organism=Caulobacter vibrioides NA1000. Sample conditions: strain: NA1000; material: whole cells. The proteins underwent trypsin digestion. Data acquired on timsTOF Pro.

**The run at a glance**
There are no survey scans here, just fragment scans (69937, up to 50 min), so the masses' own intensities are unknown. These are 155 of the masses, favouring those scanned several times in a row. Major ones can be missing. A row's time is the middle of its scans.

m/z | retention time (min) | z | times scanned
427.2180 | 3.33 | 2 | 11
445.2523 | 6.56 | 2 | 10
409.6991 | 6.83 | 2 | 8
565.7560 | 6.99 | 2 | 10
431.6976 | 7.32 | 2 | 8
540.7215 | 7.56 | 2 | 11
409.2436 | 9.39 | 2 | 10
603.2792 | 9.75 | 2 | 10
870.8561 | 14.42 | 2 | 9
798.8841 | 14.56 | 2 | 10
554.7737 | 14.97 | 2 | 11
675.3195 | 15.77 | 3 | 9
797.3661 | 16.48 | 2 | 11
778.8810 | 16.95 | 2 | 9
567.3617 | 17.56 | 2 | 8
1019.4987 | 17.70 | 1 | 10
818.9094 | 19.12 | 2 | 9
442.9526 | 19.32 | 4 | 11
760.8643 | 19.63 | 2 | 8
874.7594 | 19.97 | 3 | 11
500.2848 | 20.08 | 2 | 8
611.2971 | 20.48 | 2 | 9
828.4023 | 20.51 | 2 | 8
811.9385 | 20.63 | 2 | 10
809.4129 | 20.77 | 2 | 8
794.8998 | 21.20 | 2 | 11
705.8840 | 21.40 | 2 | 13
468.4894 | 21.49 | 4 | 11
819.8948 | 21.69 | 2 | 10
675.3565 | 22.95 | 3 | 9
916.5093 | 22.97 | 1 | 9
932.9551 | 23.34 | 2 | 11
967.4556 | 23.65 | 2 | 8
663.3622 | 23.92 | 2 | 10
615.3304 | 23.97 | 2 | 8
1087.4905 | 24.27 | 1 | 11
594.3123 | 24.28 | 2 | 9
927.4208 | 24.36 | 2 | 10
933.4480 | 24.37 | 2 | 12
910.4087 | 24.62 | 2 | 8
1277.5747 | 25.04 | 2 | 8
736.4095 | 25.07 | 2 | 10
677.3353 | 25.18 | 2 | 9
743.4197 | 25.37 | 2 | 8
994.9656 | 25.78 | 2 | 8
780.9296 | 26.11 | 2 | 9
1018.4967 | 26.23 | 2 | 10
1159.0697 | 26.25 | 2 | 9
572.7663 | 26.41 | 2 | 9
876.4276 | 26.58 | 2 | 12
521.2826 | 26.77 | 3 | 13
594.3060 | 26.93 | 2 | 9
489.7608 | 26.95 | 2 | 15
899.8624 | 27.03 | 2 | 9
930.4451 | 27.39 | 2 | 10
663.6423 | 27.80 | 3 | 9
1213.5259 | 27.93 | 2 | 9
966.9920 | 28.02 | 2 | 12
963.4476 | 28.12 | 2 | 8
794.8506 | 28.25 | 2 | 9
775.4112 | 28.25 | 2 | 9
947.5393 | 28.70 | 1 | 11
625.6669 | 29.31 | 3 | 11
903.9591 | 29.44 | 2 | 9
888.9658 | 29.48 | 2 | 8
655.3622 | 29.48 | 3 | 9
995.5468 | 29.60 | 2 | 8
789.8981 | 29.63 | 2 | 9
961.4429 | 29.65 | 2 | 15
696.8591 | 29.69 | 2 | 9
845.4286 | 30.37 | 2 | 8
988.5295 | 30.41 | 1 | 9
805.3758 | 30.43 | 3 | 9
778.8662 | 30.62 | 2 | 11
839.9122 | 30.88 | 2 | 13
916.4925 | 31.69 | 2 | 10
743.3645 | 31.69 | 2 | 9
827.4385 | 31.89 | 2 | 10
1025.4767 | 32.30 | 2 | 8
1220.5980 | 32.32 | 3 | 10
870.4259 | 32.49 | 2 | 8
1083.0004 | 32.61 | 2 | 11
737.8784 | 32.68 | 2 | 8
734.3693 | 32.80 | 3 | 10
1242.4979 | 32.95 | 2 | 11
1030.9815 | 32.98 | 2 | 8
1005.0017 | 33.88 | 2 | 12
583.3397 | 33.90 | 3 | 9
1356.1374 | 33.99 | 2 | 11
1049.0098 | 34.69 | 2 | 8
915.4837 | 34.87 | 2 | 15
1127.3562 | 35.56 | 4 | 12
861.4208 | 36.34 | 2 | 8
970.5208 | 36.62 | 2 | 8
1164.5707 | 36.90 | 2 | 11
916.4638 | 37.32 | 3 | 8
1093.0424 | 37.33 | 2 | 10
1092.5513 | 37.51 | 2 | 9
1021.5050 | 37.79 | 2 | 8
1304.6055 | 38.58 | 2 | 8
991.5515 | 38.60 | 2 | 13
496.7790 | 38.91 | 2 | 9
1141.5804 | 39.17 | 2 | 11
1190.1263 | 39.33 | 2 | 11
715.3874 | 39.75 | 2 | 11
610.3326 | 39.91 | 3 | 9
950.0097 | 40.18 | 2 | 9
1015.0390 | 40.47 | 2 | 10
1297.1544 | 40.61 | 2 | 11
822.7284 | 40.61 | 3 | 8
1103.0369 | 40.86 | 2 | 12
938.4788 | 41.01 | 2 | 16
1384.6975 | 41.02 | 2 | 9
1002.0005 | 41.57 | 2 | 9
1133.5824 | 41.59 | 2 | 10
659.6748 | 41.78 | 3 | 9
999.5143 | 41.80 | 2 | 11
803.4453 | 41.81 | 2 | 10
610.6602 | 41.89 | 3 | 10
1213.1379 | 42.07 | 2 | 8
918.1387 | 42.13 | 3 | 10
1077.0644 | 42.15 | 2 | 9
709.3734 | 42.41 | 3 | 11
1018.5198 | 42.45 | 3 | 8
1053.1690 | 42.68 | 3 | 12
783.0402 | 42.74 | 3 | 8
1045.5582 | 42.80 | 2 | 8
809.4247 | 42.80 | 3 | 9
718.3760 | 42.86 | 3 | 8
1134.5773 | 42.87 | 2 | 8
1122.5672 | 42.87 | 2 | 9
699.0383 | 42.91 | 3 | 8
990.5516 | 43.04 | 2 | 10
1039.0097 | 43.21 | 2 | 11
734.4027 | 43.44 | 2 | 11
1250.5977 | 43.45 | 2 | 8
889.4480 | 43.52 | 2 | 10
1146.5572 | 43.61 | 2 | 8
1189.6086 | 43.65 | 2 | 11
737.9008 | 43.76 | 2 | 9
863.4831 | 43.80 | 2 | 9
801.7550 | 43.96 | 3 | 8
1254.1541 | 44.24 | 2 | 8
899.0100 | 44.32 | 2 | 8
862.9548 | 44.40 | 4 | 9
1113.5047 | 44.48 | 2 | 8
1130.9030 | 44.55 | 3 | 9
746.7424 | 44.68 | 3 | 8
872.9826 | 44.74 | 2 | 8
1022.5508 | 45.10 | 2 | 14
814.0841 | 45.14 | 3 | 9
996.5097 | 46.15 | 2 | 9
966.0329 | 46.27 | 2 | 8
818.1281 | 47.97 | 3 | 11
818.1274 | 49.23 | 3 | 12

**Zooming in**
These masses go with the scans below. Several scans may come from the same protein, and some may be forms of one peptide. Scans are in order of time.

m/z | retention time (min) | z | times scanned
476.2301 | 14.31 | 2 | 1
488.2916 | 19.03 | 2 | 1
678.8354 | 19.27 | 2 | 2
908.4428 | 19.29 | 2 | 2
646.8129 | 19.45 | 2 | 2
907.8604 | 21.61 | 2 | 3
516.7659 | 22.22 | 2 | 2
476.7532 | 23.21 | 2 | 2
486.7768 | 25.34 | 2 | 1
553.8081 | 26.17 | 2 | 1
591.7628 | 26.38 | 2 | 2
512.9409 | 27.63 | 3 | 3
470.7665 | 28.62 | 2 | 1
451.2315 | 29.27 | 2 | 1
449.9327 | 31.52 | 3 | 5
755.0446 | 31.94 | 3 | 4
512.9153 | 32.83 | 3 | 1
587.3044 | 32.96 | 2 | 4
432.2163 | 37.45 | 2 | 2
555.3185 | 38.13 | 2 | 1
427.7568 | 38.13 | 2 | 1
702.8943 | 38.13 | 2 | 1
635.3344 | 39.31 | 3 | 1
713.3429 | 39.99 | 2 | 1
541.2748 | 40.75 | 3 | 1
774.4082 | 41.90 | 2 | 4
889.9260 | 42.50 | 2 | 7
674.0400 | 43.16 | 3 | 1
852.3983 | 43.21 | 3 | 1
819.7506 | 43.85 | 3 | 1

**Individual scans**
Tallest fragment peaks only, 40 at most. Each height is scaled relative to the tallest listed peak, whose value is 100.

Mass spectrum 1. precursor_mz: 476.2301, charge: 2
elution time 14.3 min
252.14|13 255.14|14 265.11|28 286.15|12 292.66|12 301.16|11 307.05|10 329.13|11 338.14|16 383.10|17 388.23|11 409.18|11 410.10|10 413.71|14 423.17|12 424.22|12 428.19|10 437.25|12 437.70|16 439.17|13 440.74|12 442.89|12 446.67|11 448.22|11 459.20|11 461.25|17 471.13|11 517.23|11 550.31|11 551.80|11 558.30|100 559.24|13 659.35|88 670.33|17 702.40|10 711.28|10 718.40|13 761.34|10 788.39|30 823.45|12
ID: YETPAQSR
Est. probability: 0.99
Also possible: none
Peak labels:
461.25	y4
558.30	y5
659.35	y6
788.39	y7
265.11	a2

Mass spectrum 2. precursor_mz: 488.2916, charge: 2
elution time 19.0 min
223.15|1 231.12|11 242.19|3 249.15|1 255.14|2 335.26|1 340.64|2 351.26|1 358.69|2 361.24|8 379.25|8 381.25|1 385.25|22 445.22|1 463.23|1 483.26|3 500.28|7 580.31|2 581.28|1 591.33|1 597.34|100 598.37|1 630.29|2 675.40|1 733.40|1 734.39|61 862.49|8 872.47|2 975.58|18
ID: IKHPDLPR
Est. probability: 0.99
Also possible: none
Peak labels:
385.25	y3
500.28	y4
597.34	y5
734.39	y6
862.49	y7
242.19	b2
379.25	b3
591.33	b5
255.14	y2-NH3
483.26	y4-NH3
580.31	y5-NH3
358.69	y6-H2O++
361.24	b3-H2O
975.58	parent
463.23	HPDL internal

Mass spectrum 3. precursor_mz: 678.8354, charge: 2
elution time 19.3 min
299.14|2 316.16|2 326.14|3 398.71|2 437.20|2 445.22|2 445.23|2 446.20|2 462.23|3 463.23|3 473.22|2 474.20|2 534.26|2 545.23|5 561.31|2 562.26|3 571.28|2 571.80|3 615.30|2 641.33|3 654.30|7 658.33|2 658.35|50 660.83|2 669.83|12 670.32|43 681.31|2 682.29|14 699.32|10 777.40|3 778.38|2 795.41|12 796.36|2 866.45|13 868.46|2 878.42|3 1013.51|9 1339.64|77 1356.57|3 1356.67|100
ID: QSGAFAHPVTADR
Est. probability: 0.99
Also possible: none
Peak labels:
462.23	y4
561.31	y5
658.35	y6
795.41	y7
866.45	y8
1013.51	y9
571.28	y11++
562.26	b6
699.32	b7
796.36	b8
534.26	b11++
641.33	y6-NH3
777.40	y7-H2O
778.38	y7-NH3
326.14	b4-H2O
473.22	b5-H2O
474.20	b5-NH3
545.23	b6-NH3
681.31	b7-H2O
682.29	b7-NH3
878.42	b9-NH3
669.83	parent-H2O++
670.32	parent-NH3++
1356.67	parent

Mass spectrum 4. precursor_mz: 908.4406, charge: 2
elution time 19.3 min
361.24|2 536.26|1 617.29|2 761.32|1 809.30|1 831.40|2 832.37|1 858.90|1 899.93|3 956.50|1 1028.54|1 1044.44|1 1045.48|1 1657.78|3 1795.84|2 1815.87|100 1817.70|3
ID: KASSAGDGDAPSPNEATLK
Est. probability: 0.60
Also possible: other (0.40)
Peak labels:
361.24	y3
956.50	y9
617.29	b7
1044.44	b12
899.93	parent-NH3++
1815.87	parent

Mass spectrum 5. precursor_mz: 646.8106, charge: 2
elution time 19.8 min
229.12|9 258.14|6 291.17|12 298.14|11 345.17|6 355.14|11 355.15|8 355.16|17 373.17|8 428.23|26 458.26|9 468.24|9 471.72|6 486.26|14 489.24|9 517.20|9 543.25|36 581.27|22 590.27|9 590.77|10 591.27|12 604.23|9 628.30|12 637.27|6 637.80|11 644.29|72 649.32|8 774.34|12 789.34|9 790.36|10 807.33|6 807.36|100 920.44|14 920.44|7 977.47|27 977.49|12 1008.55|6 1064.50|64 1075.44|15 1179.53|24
ID: LDSGLYTDHSGK
Est. probability: 0.99
Also possible: none
Peak labels:
291.17	y3
428.23	y4
543.25	y5
644.29	y6
807.36	y7
920.44	y8
977.47	y9
489.24	y9++
1064.50	y10
1179.53	y11
590.27	y11++
229.12	b2
373.17	b4
486.26	b5
649.32	b6
789.34	y7-H2O
581.27	y11-H2O++
298.14	b3-H2O
355.16	b4-H2O
468.24	b5-H2O
458.26	a5
637.80	parent-H2O++

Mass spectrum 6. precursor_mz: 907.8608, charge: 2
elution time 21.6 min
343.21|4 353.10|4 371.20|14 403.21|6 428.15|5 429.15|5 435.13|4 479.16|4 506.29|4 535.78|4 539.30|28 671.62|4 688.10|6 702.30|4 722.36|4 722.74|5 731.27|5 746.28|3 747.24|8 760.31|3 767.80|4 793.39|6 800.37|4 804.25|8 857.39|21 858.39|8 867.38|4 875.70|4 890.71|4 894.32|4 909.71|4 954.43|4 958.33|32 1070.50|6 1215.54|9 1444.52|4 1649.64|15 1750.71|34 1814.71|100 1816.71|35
ID: no peptide assigned

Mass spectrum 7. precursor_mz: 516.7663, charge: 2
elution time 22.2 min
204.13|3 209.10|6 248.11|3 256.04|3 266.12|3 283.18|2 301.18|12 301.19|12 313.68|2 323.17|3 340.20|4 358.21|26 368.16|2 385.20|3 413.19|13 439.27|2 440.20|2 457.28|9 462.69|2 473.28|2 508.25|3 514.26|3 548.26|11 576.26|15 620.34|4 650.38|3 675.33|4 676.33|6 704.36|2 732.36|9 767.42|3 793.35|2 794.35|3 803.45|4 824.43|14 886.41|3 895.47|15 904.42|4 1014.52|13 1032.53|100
ID: HAGFYVGPGK
Est. probability: 0.99
Also possible: none
Peak labels:
204.13	y2
301.19	y3
358.21	y4
457.28	y5
620.34	y6
767.42	y7
824.43	y8
895.47	y9
266.12	b3
413.19	b4
576.26	b5
675.33	b6
732.36	b7
886.41	b9
283.18	y3-H2O
248.11	b3-H2O
385.20	a4
548.26	a5
508.25	parent-NH3++
1032.53	parent
368.16	GFY internal

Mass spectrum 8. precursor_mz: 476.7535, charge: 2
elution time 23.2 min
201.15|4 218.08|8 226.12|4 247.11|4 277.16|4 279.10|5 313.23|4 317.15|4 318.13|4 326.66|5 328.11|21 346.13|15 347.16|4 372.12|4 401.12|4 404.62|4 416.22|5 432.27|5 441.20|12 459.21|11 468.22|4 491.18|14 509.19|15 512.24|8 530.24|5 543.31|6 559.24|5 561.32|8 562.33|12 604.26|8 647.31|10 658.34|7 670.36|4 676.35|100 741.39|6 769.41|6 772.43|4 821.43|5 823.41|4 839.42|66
ID: LYDETLAK
Est. probability: 0.90
Also possible: none
Peak labels:
561.32	y5
676.35	y6
839.42	y7
277.16	b2
313.23	y3-H2O
543.31	y5-H2O
658.34	y6-H2O
604.26	b5-H2O
279.10	YD internal
328.11	DET-H2O internal
346.13	DET internal
459.21	DETL internal
509.19	YDET internal

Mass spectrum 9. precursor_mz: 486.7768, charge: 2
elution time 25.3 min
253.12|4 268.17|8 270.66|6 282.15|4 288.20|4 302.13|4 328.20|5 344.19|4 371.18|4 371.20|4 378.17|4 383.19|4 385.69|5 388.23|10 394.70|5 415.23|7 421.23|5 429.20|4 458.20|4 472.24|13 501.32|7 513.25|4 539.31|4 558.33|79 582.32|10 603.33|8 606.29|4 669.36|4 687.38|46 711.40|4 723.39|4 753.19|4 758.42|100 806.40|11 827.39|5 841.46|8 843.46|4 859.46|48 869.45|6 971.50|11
ID: LTAEGLAAAR
Est. probability: 0.99
Also possible: none
Peak labels:
388.23	y4
501.32	y5
558.33	y6
687.38	y7
344.19	y7++
758.42	y8
859.46	y9
472.24	b5
371.20	y4-NH3
669.36	y7-H2O
841.46	y9-H2O
421.23	y9-H2O++
268.17	b3-H2O
302.13	TAE internal

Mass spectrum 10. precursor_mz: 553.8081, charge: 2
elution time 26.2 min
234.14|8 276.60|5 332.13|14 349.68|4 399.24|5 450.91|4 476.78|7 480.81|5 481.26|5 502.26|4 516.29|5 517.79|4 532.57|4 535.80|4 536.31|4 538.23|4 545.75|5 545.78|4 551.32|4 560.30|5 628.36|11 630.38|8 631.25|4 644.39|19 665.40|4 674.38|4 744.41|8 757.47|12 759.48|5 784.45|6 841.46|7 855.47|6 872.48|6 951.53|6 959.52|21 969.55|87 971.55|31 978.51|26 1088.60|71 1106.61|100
ID: HPDLPRPFK
Est. probability: 0.98
Also possible: none
Peak labels:
644.39	y5
757.47	y6
872.48	y7
969.55	y8
855.47	y7-NH3
951.53	y8-H2O
332.13	b3-H2O
349.68	b6-H2O++
1106.61	parent

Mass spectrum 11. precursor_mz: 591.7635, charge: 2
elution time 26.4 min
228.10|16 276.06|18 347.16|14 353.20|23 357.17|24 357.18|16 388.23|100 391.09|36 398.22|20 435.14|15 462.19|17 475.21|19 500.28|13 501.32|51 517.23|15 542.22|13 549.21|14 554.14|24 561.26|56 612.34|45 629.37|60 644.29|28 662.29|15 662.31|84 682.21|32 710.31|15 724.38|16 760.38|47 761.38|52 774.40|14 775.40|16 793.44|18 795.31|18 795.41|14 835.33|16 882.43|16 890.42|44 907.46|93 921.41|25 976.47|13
ID: DC[+57.0215]DYQLGVGR
Est. probability: 0.99
Also possible: none
Peak labels:
388.23	y4
501.32	y5
629.37	y6
907.46	y8
276.06	b2
391.09	b3
682.21	b5
795.31	b6
612.34	y6-NH3
775.40	y7-NH3

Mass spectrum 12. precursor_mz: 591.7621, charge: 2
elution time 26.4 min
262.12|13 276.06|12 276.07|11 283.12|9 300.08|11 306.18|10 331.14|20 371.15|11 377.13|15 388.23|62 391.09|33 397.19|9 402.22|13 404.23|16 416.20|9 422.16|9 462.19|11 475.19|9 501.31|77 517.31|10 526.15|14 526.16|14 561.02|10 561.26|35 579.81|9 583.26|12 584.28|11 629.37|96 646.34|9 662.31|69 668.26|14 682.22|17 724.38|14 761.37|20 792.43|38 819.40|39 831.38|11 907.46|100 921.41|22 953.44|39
The same precursor as scan 11 and at about the same time. The peaks in common include scan 11's b2, b3, b5, y4, y5, y6 and y8.
ID: DC[+57.0215]DYQLGVGR
Est. probability: 0.99
Also possible: none
Peak labels:
388.23	y4
501.31	y5
629.37	y6
792.43	y7
907.46	y8
276.07	b2
391.09	b3
682.22	b5
583.26	parent-NH3++

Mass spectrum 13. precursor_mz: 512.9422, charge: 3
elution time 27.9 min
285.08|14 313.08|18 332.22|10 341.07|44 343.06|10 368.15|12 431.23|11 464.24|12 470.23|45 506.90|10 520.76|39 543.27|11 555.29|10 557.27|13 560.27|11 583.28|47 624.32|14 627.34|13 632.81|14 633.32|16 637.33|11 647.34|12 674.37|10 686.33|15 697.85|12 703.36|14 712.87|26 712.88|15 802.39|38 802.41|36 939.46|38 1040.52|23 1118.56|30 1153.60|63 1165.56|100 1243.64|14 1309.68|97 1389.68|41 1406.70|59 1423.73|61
ID: INGVLTHELEQQR
Est. probability: 0.99
Also possible: none
Peak labels:
431.23	y3
802.41	y6
939.46	y7
470.23	y7++
1040.52	y8
520.76	y8++
1153.60	y9
1309.68	y11
1423.73	y12
1406.70	y12-NH3
703.36	y12-H2O++

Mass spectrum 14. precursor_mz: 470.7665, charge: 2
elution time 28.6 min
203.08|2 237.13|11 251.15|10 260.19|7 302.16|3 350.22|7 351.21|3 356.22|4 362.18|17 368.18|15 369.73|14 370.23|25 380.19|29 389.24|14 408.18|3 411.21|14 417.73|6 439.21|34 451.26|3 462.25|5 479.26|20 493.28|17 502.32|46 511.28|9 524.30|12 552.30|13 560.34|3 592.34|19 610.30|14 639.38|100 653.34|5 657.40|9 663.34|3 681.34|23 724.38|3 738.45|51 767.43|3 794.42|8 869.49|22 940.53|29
ID: AMVHIELK
Est. probability: 0.99
Also possible: none
Peak labels:
260.19	y2
389.24	y3
502.32	y4
639.38	y5
738.45	y6
369.73	y6++
869.49	y7
203.08	b2
302.16	b3
439.21	b4
552.30	b5
681.34	b6
794.42	b7
663.34	b6-H2O
411.21	a4
524.30	a5
653.34	a6
462.25	parent-NH3++
940.53	parent
237.13	VH internal
251.15	HI internal
350.22	VHI internal
356.22	IEL internal
362.18	HIE-H2O internal
368.18	MVH internal
380.19	HIE internal
479.26	VHIE internal
493.28	HIEL internal

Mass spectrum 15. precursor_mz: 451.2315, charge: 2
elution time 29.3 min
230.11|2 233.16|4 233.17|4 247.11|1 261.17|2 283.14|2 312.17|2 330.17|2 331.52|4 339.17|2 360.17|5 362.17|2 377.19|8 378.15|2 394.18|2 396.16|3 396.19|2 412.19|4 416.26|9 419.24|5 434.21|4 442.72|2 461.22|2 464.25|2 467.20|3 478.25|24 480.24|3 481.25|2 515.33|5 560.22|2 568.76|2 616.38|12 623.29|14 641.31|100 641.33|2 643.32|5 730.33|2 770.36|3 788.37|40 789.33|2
ID: IFYTMAR
Est. probability: 0.99
Also possible: none
Peak labels:
377.19	y3
478.25	y4
641.31	y5
788.37	y6
360.17	y3-NH3
461.22	y4-NH3
623.29	y5-H2O
770.36	y6-H2O
233.17	a2
442.72	parent-NH3++
378.15	YTM-H2O internal
396.16	YTM internal
412.19	FYT internal

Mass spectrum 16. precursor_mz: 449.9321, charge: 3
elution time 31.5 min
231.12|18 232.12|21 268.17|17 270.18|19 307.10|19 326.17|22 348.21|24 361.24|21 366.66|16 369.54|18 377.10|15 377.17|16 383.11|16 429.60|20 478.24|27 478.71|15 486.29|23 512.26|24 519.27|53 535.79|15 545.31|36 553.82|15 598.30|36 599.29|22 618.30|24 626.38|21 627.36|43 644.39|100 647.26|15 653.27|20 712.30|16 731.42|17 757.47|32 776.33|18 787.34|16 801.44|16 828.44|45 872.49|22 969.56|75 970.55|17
Against scan 10, the neutral mass is about 241.17 Da heavier. Shared peaks include that scan's y5, y6, y7 and y8.
ID: IKHPDLPRPFK
Est. probability: 0.99
Also possible: none
Peak labels:
644.39	y5
757.47	y6
872.49	y7
969.56	y8
553.82	y9++
369.54	y9+++
627.36	y5-NH3
361.24	b3-H2O
326.17	PDL internal
478.24	KHPD internal

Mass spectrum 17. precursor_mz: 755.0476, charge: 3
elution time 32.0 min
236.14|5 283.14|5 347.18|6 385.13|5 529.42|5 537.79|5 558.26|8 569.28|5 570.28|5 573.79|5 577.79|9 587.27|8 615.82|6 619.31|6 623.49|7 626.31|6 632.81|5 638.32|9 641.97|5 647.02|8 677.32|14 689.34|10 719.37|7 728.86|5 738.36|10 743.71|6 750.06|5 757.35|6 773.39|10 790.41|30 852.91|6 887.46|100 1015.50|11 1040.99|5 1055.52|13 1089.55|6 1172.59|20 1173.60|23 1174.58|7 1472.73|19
ID: KSGEGAFLPTTTGEPANTSLER
Est. probability: 0.90
Also possible: none
Peak labels:
719.37	y6
1174.58	y11
638.32	y12++
677.32	b7
790.41	b8
887.46	b9
1089.55	b11
1055.52	y10-H2O
1015.50	y20-H2O++
773.39	b8-NH3
1172.59	b12-H2O
1173.60	b12-NH3
728.86	b15-NH3++
587.27	PTTTGE internal

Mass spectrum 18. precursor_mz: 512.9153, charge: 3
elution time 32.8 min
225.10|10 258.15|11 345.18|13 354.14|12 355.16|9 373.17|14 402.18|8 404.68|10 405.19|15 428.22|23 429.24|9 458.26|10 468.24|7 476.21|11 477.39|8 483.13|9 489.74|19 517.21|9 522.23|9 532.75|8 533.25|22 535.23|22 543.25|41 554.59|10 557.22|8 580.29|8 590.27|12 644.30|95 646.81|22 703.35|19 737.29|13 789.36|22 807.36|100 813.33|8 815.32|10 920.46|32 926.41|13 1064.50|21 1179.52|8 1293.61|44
Compared with scan 5, the neutral mass is about 244.12 Da heavier. Recurring here: that scan's y4, y5, y6, y7, y8, y10, y11 and y11++.
ID: MLLDSGLYTDHSGK
Est. probability: 0.99
Also possible: none
Peak labels:
428.22	y4
543.25	y5
644.30	y6
807.36	y7
920.46	y8
1064.50	y10
532.75	y10++
1179.52	y11
590.27	y11++
646.81	y12++
703.35	y13++
789.36	y7-H2O
258.15	SGL internal
354.14	TDH internal
373.17	LDSG internal

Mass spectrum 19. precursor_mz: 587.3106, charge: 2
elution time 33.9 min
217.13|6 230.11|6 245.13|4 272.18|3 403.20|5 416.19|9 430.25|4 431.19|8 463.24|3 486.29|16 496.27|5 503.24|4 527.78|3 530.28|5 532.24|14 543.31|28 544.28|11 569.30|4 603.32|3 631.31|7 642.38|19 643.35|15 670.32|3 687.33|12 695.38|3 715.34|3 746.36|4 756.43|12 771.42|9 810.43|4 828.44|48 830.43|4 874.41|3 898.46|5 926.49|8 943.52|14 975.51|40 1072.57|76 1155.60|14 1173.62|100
ID: TPFGEVGPLEK
Est. probability: 0.99
Also possible: none
Peak labels:
486.29	y4
543.31	y5
642.38	y6
771.42	y7
828.44	y8
975.51	y9
1072.57	y10
403.20	b4
532.24	b5
631.31	b6
898.46	b9
810.43	y8-H2O
527.78	y10-H2O++
670.32	b7-H2O
603.32	a6
1173.62	parent
217.13	PF-CO internal
245.13	PF internal
431.19	PFGE internal
Probably mixed in: TQWLVNPTGR/2 at m/z 586.31, with b2 230.11, b3 416.19, y5 544.28, y6 643.35, y7 756.43

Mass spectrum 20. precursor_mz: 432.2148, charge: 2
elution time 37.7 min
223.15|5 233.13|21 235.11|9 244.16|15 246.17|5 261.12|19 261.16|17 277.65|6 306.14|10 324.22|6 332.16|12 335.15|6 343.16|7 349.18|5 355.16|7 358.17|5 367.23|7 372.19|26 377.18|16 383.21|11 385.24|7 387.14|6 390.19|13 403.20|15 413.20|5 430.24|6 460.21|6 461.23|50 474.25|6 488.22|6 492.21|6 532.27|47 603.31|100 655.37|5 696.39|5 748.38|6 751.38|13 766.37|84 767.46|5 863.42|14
ID: PYAAAEGGK
Est. probability: 0.99
Also possible: none
Peak labels:
261.16	y3
390.19	y4
461.23	y5
532.27	y6
603.31	y7
766.37	y8
261.12	b2
332.16	b3
403.20	b4
372.19	y4-H2O
233.13	a2
863.42	parent
235.11	YA internal
306.14	YAA internal
343.16	AAAE internal
377.18	YAAA internal

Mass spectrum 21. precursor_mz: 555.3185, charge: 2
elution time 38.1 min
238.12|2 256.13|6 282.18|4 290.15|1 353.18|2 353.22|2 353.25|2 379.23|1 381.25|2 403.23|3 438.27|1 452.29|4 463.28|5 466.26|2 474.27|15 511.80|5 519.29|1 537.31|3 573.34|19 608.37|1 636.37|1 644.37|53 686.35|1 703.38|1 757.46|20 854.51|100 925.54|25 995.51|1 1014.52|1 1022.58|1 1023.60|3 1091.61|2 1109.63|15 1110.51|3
ID: SPAPIAVAIDR
Est. probability: 0.99
Also possible: none
Peak labels:
290.15	y2
403.23	y3
474.27	y4
573.34	y5
644.37	y6
757.46	y7
379.23	y7++
854.51	y8
925.54	y9
463.28	y9++
511.80	y10++
256.13	b3
353.18	b4
466.26	b5
537.31	b6
636.37	b7
238.12	b3-H2O
519.29	b6-H2O
438.27	a5
608.37	a7
1109.63	parent
282.18	API internal
353.22	APIA internal
381.25	PIAV internal
452.29	PIAVA internal

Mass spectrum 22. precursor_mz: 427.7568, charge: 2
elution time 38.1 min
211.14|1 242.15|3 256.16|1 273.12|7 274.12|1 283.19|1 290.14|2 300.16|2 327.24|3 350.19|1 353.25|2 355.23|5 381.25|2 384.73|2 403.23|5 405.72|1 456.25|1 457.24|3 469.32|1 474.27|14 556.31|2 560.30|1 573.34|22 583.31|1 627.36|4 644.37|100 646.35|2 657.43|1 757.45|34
Relative to scan 21, this peptide measures about 255.12 Da lighter. The peaks in common include that scan's y2, y3, y4, y5, y6 and y7. Moved by the same mass: scan 21's b5 to 211.14 (b2 here), b7 to 381.25 (b4 here).
ID: PIAVAIDR
Est. probability: 0.99
Also possible: none
Peak labels:
290.14	y2
403.23	y3
474.27	y4
573.34	y5
644.37	y6
757.45	y7
211.14	b2
381.25	b4
273.12	y2-NH3
456.25	y4-H2O
457.24	y4-NH3
556.31	y5-NH3
242.15	AVA internal
300.16	AID internal
355.23	IAVA internal

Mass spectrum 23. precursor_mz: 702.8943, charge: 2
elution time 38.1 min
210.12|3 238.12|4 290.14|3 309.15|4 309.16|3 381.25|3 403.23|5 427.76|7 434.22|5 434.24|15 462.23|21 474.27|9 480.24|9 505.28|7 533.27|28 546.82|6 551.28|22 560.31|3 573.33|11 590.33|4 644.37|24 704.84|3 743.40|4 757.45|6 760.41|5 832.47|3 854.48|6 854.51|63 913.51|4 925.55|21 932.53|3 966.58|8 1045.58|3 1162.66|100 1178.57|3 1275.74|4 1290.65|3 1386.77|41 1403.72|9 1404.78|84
Relative to scan 21, the neutral mass is about 295.15 Da heavier. The peaks in common include scan 21's y2, y3, y4, y5, y6, y7, y8 and y9. Moved by the same mass: that scan's b3 to 551.28 (b6 here).
ID: ELAS[-18.0106]PAPIAVAIDR
Est. probability: 0.85
Also possible: other (0.15)
Peak labels:
290.14	y2
403.23	y3
474.27	y4
573.33	y5
644.37	y6
757.45	y7
854.51	y8
427.76	y8++
925.55	y9
1162.66	y12
1275.74	y13
480.24	b5
551.28	b6
462.23	b5-H2O
533.27	b6-H2O
743.40	b8-H2O
913.51	b10-H2O
1404.78	parent
238.12	AS[-18.0106]P internal
309.16	AS[-18.0106]PA internal
381.25	PIAV internal

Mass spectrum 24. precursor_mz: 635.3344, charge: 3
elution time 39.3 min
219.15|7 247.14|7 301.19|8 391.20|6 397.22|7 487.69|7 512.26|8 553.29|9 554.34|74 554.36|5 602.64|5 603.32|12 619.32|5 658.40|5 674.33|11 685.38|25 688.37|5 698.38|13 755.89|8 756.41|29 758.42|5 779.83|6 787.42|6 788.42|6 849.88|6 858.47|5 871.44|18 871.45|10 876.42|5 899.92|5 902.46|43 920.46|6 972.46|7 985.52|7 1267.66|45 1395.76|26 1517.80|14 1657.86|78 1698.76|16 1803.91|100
ID: VFFDKPWIDAMPRPGK
Est. probability: 0.99
Also possible: none
Peak labels:
301.19	y3
554.34	y5
685.38	y6
756.41	y7
871.44	y8
1267.66	y11
1395.76	y12
698.38	y12++
755.89	y13++
1657.86	y14
247.14	b2
920.46	b7
619.32	b5-H2O
902.46	b7-H2O
219.15	a2
391.20	FDK internal
397.22	PWI internal

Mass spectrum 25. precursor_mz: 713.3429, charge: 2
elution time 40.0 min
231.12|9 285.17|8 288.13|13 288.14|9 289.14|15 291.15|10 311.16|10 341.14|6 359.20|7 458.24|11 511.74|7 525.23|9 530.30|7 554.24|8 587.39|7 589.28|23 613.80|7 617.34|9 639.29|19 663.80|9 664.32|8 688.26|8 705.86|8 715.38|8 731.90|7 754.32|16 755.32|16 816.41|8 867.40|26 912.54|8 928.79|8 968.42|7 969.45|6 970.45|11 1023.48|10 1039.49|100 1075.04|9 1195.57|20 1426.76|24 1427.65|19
ID: VMGVATLDYWDR
Est. probability: 0.99
Also possible: none
Peak labels:
639.29	y4
754.32	y5
867.40	y6
1039.49	y8
1195.57	y10
663.80	y11++
231.12	b2
288.14	b3
458.24	b5
511.74	y8-NH3++
589.28	y10-H2O++

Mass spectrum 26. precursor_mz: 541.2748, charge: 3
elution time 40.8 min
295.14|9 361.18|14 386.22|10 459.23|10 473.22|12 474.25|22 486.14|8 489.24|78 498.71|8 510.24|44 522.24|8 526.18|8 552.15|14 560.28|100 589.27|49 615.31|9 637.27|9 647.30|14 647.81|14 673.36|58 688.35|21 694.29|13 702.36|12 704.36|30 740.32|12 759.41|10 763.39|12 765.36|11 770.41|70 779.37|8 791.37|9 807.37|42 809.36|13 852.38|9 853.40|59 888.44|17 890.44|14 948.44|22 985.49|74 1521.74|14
ID: VFFDKPWIDAMPR
Est. probability: 0.99
Also possible: none
Peak labels:
474.25	y4
589.27	y5
295.14	y5++
702.36	y6
888.44	y7
985.49	y8
688.35	y11++
459.23	y11+++

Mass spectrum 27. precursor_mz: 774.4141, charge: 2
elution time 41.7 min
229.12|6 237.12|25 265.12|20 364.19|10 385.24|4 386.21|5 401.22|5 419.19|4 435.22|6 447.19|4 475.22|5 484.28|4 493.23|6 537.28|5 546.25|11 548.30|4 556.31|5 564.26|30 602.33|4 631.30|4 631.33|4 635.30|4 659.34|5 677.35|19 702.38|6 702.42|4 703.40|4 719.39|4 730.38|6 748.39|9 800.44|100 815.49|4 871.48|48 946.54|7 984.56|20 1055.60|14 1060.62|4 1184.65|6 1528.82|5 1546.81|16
ID: TYVEALAPFGLNPR
Est. probability: 0.99
Also possible: none
Peak labels:
386.21	y3
703.40	y6
800.44	y7
871.48	y8
984.56	y9
1055.60	y10
1184.65	y11
265.12	b2
364.19	b3
493.23	b4
564.26	b5
677.35	b6
748.39	b7
484.28	y9-NH3++
475.22	b4-H2O
546.25	b5-H2O
659.34	b6-H2O
730.38	b7-H2O
237.12	a2
229.12	VE internal

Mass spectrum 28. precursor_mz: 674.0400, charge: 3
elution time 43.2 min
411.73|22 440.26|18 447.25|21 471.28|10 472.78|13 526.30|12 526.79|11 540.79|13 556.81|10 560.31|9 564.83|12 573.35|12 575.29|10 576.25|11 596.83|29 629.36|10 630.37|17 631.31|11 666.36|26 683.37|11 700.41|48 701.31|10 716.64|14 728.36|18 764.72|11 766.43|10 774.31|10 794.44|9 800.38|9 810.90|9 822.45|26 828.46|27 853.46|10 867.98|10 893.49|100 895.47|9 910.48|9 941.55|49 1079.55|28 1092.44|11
ID: RPSVPEVGAWLQANNLLR
Est. probability: 0.90
Also possible: none
Peak labels:
629.36	y5
700.41	y6
828.46	y7
941.55	y8
471.28	y8++
440.26	b4
666.36	b6
822.45	b8
411.73	b8++
893.49	b9
447.25	b9++
1079.55	b10
596.83	b11++
683.37	y6-NH3

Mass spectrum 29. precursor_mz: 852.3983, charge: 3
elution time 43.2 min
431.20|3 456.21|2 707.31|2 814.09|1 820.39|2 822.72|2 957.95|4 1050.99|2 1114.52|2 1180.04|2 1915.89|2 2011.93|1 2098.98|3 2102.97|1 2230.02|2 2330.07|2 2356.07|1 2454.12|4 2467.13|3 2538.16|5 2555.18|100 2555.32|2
ID: TPEQWAAIQAHC[+57.0215]DNLIFEGFHA
Est. probability: 0.90
Also possible: none
Peak labels:
431.20	y4
707.31	y6
820.39	y7
1114.52	y19++
2454.12	y21
456.21	b4
2555.18	parent

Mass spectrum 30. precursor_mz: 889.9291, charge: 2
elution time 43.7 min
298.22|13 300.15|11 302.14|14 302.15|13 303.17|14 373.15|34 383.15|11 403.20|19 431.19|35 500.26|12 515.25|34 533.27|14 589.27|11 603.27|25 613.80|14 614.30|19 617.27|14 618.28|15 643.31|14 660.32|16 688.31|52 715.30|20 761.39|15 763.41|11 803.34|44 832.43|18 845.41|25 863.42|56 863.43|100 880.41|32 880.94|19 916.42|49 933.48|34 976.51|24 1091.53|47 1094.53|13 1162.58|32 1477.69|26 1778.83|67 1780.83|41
ID: MGLEWADIPYAAAEGGK
Est. probability: 0.90
Also possible: none
Peak labels:
863.43	y9
976.51	y10
1091.53	y11
1162.58	y12
1477.69	y14
302.15	b3
431.19	b4
617.27	b5
688.31	b6
803.34	b7
916.42	b8
515.25	y6-NH3
845.41	y9-H2O
403.20	a4
660.32	a6
1778.83	parent
373.15	WAD internal

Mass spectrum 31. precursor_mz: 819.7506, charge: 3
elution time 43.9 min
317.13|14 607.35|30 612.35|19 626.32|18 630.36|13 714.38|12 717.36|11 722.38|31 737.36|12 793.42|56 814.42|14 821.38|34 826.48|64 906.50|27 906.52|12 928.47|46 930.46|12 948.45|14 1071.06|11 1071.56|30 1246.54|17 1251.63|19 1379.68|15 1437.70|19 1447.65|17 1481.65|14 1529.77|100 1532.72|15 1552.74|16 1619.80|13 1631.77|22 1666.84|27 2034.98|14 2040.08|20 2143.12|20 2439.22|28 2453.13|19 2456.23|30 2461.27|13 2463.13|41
ID: MNAPFKPAAPPEWNLADLYVGR
Est. probability: 0.90
Also possible: none
Peak labels:
607.35	y5
722.38	y6
793.42	y7
906.50	y8
1529.77	y13
1071.06	y19++
714.38	y19+++
317.13	b3
928.47	b9
1251.63	b12
626.32	b12++
1437.70	b13
612.35	PFKPAA internal
737.36	PPEWNL internal

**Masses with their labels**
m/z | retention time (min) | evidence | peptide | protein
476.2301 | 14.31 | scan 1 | YETPAQSR | Oligoendopeptidase F (A0A0H3CEW3)
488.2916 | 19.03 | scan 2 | IKHPDLPR | Amino acid permease (A0A0H3C7N3)
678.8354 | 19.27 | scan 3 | QSGAFAHPVTADR | Oligoendopeptidase F (A0A0H3CEW3)
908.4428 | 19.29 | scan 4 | KASSAGDGDAPSPNEATLK (uncertain) | TIGR02594 family protein (A0A0H3CBC8), if the peptide is right
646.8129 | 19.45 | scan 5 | LDSGLYTDHSGK | TIGR02594 family protein (A0A0H3CBC8)
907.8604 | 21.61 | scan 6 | unknown | -
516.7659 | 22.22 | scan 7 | HAGFYVGPGK | TIGR02594 family protein (A0A0H3CBC8)
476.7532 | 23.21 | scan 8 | LYDETLAK | Oligoendopeptidase F (A0A0H3CEW3)
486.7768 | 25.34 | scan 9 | LTAEGLAAAR | PadR-family transcriptional regulator (A0A0H3CCX3)
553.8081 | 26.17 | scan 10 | HPDLPRPFK | Amino acid permease (A0A0H3C7N3)
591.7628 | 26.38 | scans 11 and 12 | DC[+57.0215]DYQLGVGR | Uncharacterized protein (A0A0H3CG11)
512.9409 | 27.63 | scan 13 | INGVLTHELEQQR | TIGR02594 family protein (A0A0H3CBC8)
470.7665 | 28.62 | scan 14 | AMVHIELK | Glycerophosphoryl diester phosphodiesterase (A0A0H3C9X0)
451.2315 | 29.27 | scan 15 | IFYTMAR | Amino acid permease (A0A0H3C7N3)
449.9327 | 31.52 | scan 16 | IKHPDLPRPFK | Amino acid permease (A0A0H3C7N3)
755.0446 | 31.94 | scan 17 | KSGEGAFLPTTTGEPANTSLER | TIGR02594 family protein (A0A0H3CBC8)
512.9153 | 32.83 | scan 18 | MLLDSGLYTDHSGK | TIGR02594 family protein (A0A0H3CBC8)
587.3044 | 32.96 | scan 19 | TPFGEVGPLEK | Glycerophosphoryl diester phosphodiesterase (A0A0H3C9X0)
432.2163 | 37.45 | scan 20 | PYAAAEGGK | Amino acid permease (A0A0H3C7N3)
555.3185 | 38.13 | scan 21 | SPAPIAVAIDR | Amino acid permease (A0A0H3C7N3)
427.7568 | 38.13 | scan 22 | PIAVAIDR | Amino acid permease (A0A0H3C7N3)
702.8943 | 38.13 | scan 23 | ELAS[-18.0106]PAPIAVAIDR | Amino acid permease (A0A0H3C7N3)
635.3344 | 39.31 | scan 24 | VFFDKPWIDAMPRPGK | Oligoendopeptidase F (A0A0H3CEW3)
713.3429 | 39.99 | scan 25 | VMGVATLDYWDR | Oligoendopeptidase F (A0A0H3CEW3)
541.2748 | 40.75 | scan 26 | VFFDKPWIDAMPR | Oligoendopeptidase F (A0A0H3CEW3)
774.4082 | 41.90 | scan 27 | TYVEALAPFGLNPR | Oligoendopeptidase F (A0A0H3CEW3)
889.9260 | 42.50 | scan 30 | MGLEWADIPYAAAEGGK | Amino acid permease (A0A0H3C7N3)
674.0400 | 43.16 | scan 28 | RPSVPEVGAWLQANNLLR | RNA 2',3'-cyclic phosphodiesterase (A0A0H3CE05)
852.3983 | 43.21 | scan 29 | TPEQWAAIQAHC[+57.0215]DNLIFEGFHA | Glycerophosphoryl diester phosphodiesterase (A0A0H3C9X0)
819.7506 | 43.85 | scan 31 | MNAPFKPAAPPEWNLADLYVGR | Oligoendopeptidase F (A0A0H3CEW3)

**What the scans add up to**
- Scans 1, 3, 8, 24, 25, 26, 27 and 31: 8 peptides of Oligoendopeptidase F (CCNA_03422, A0A0H3CEW3). These scans cover residues 1-22, 178-185, 250-257, 293-304, 342-370 and 560-573 of its 596 residues.
- Scans 2, 10, 15, 16, 20, 21, 22, 23 and 30: 9 peptides of Amino acid permease (CCNA_01242, A0A0H3C7N3). These scans cover residues 312-342, 372-378 and 443-453 of its 531 residues.
- Scans 5, 7, 13, 17 and 18: 5 peptides of TIGR02594 family protein (CCNA_03348, A0A0H3CBC8). These scans cover residues 79-91, 115-128, 137-158 and 273-282 of its 318 residues. Scan 4 may belong here too.
- Scans 14, 19 and 29: 3 peptides of Glycerophosphoryl diester phosphodiesterase (CCNA_02240, A0A0H3C9X0). These scans cover residues 117-135 and 236-257 of its 257 residues.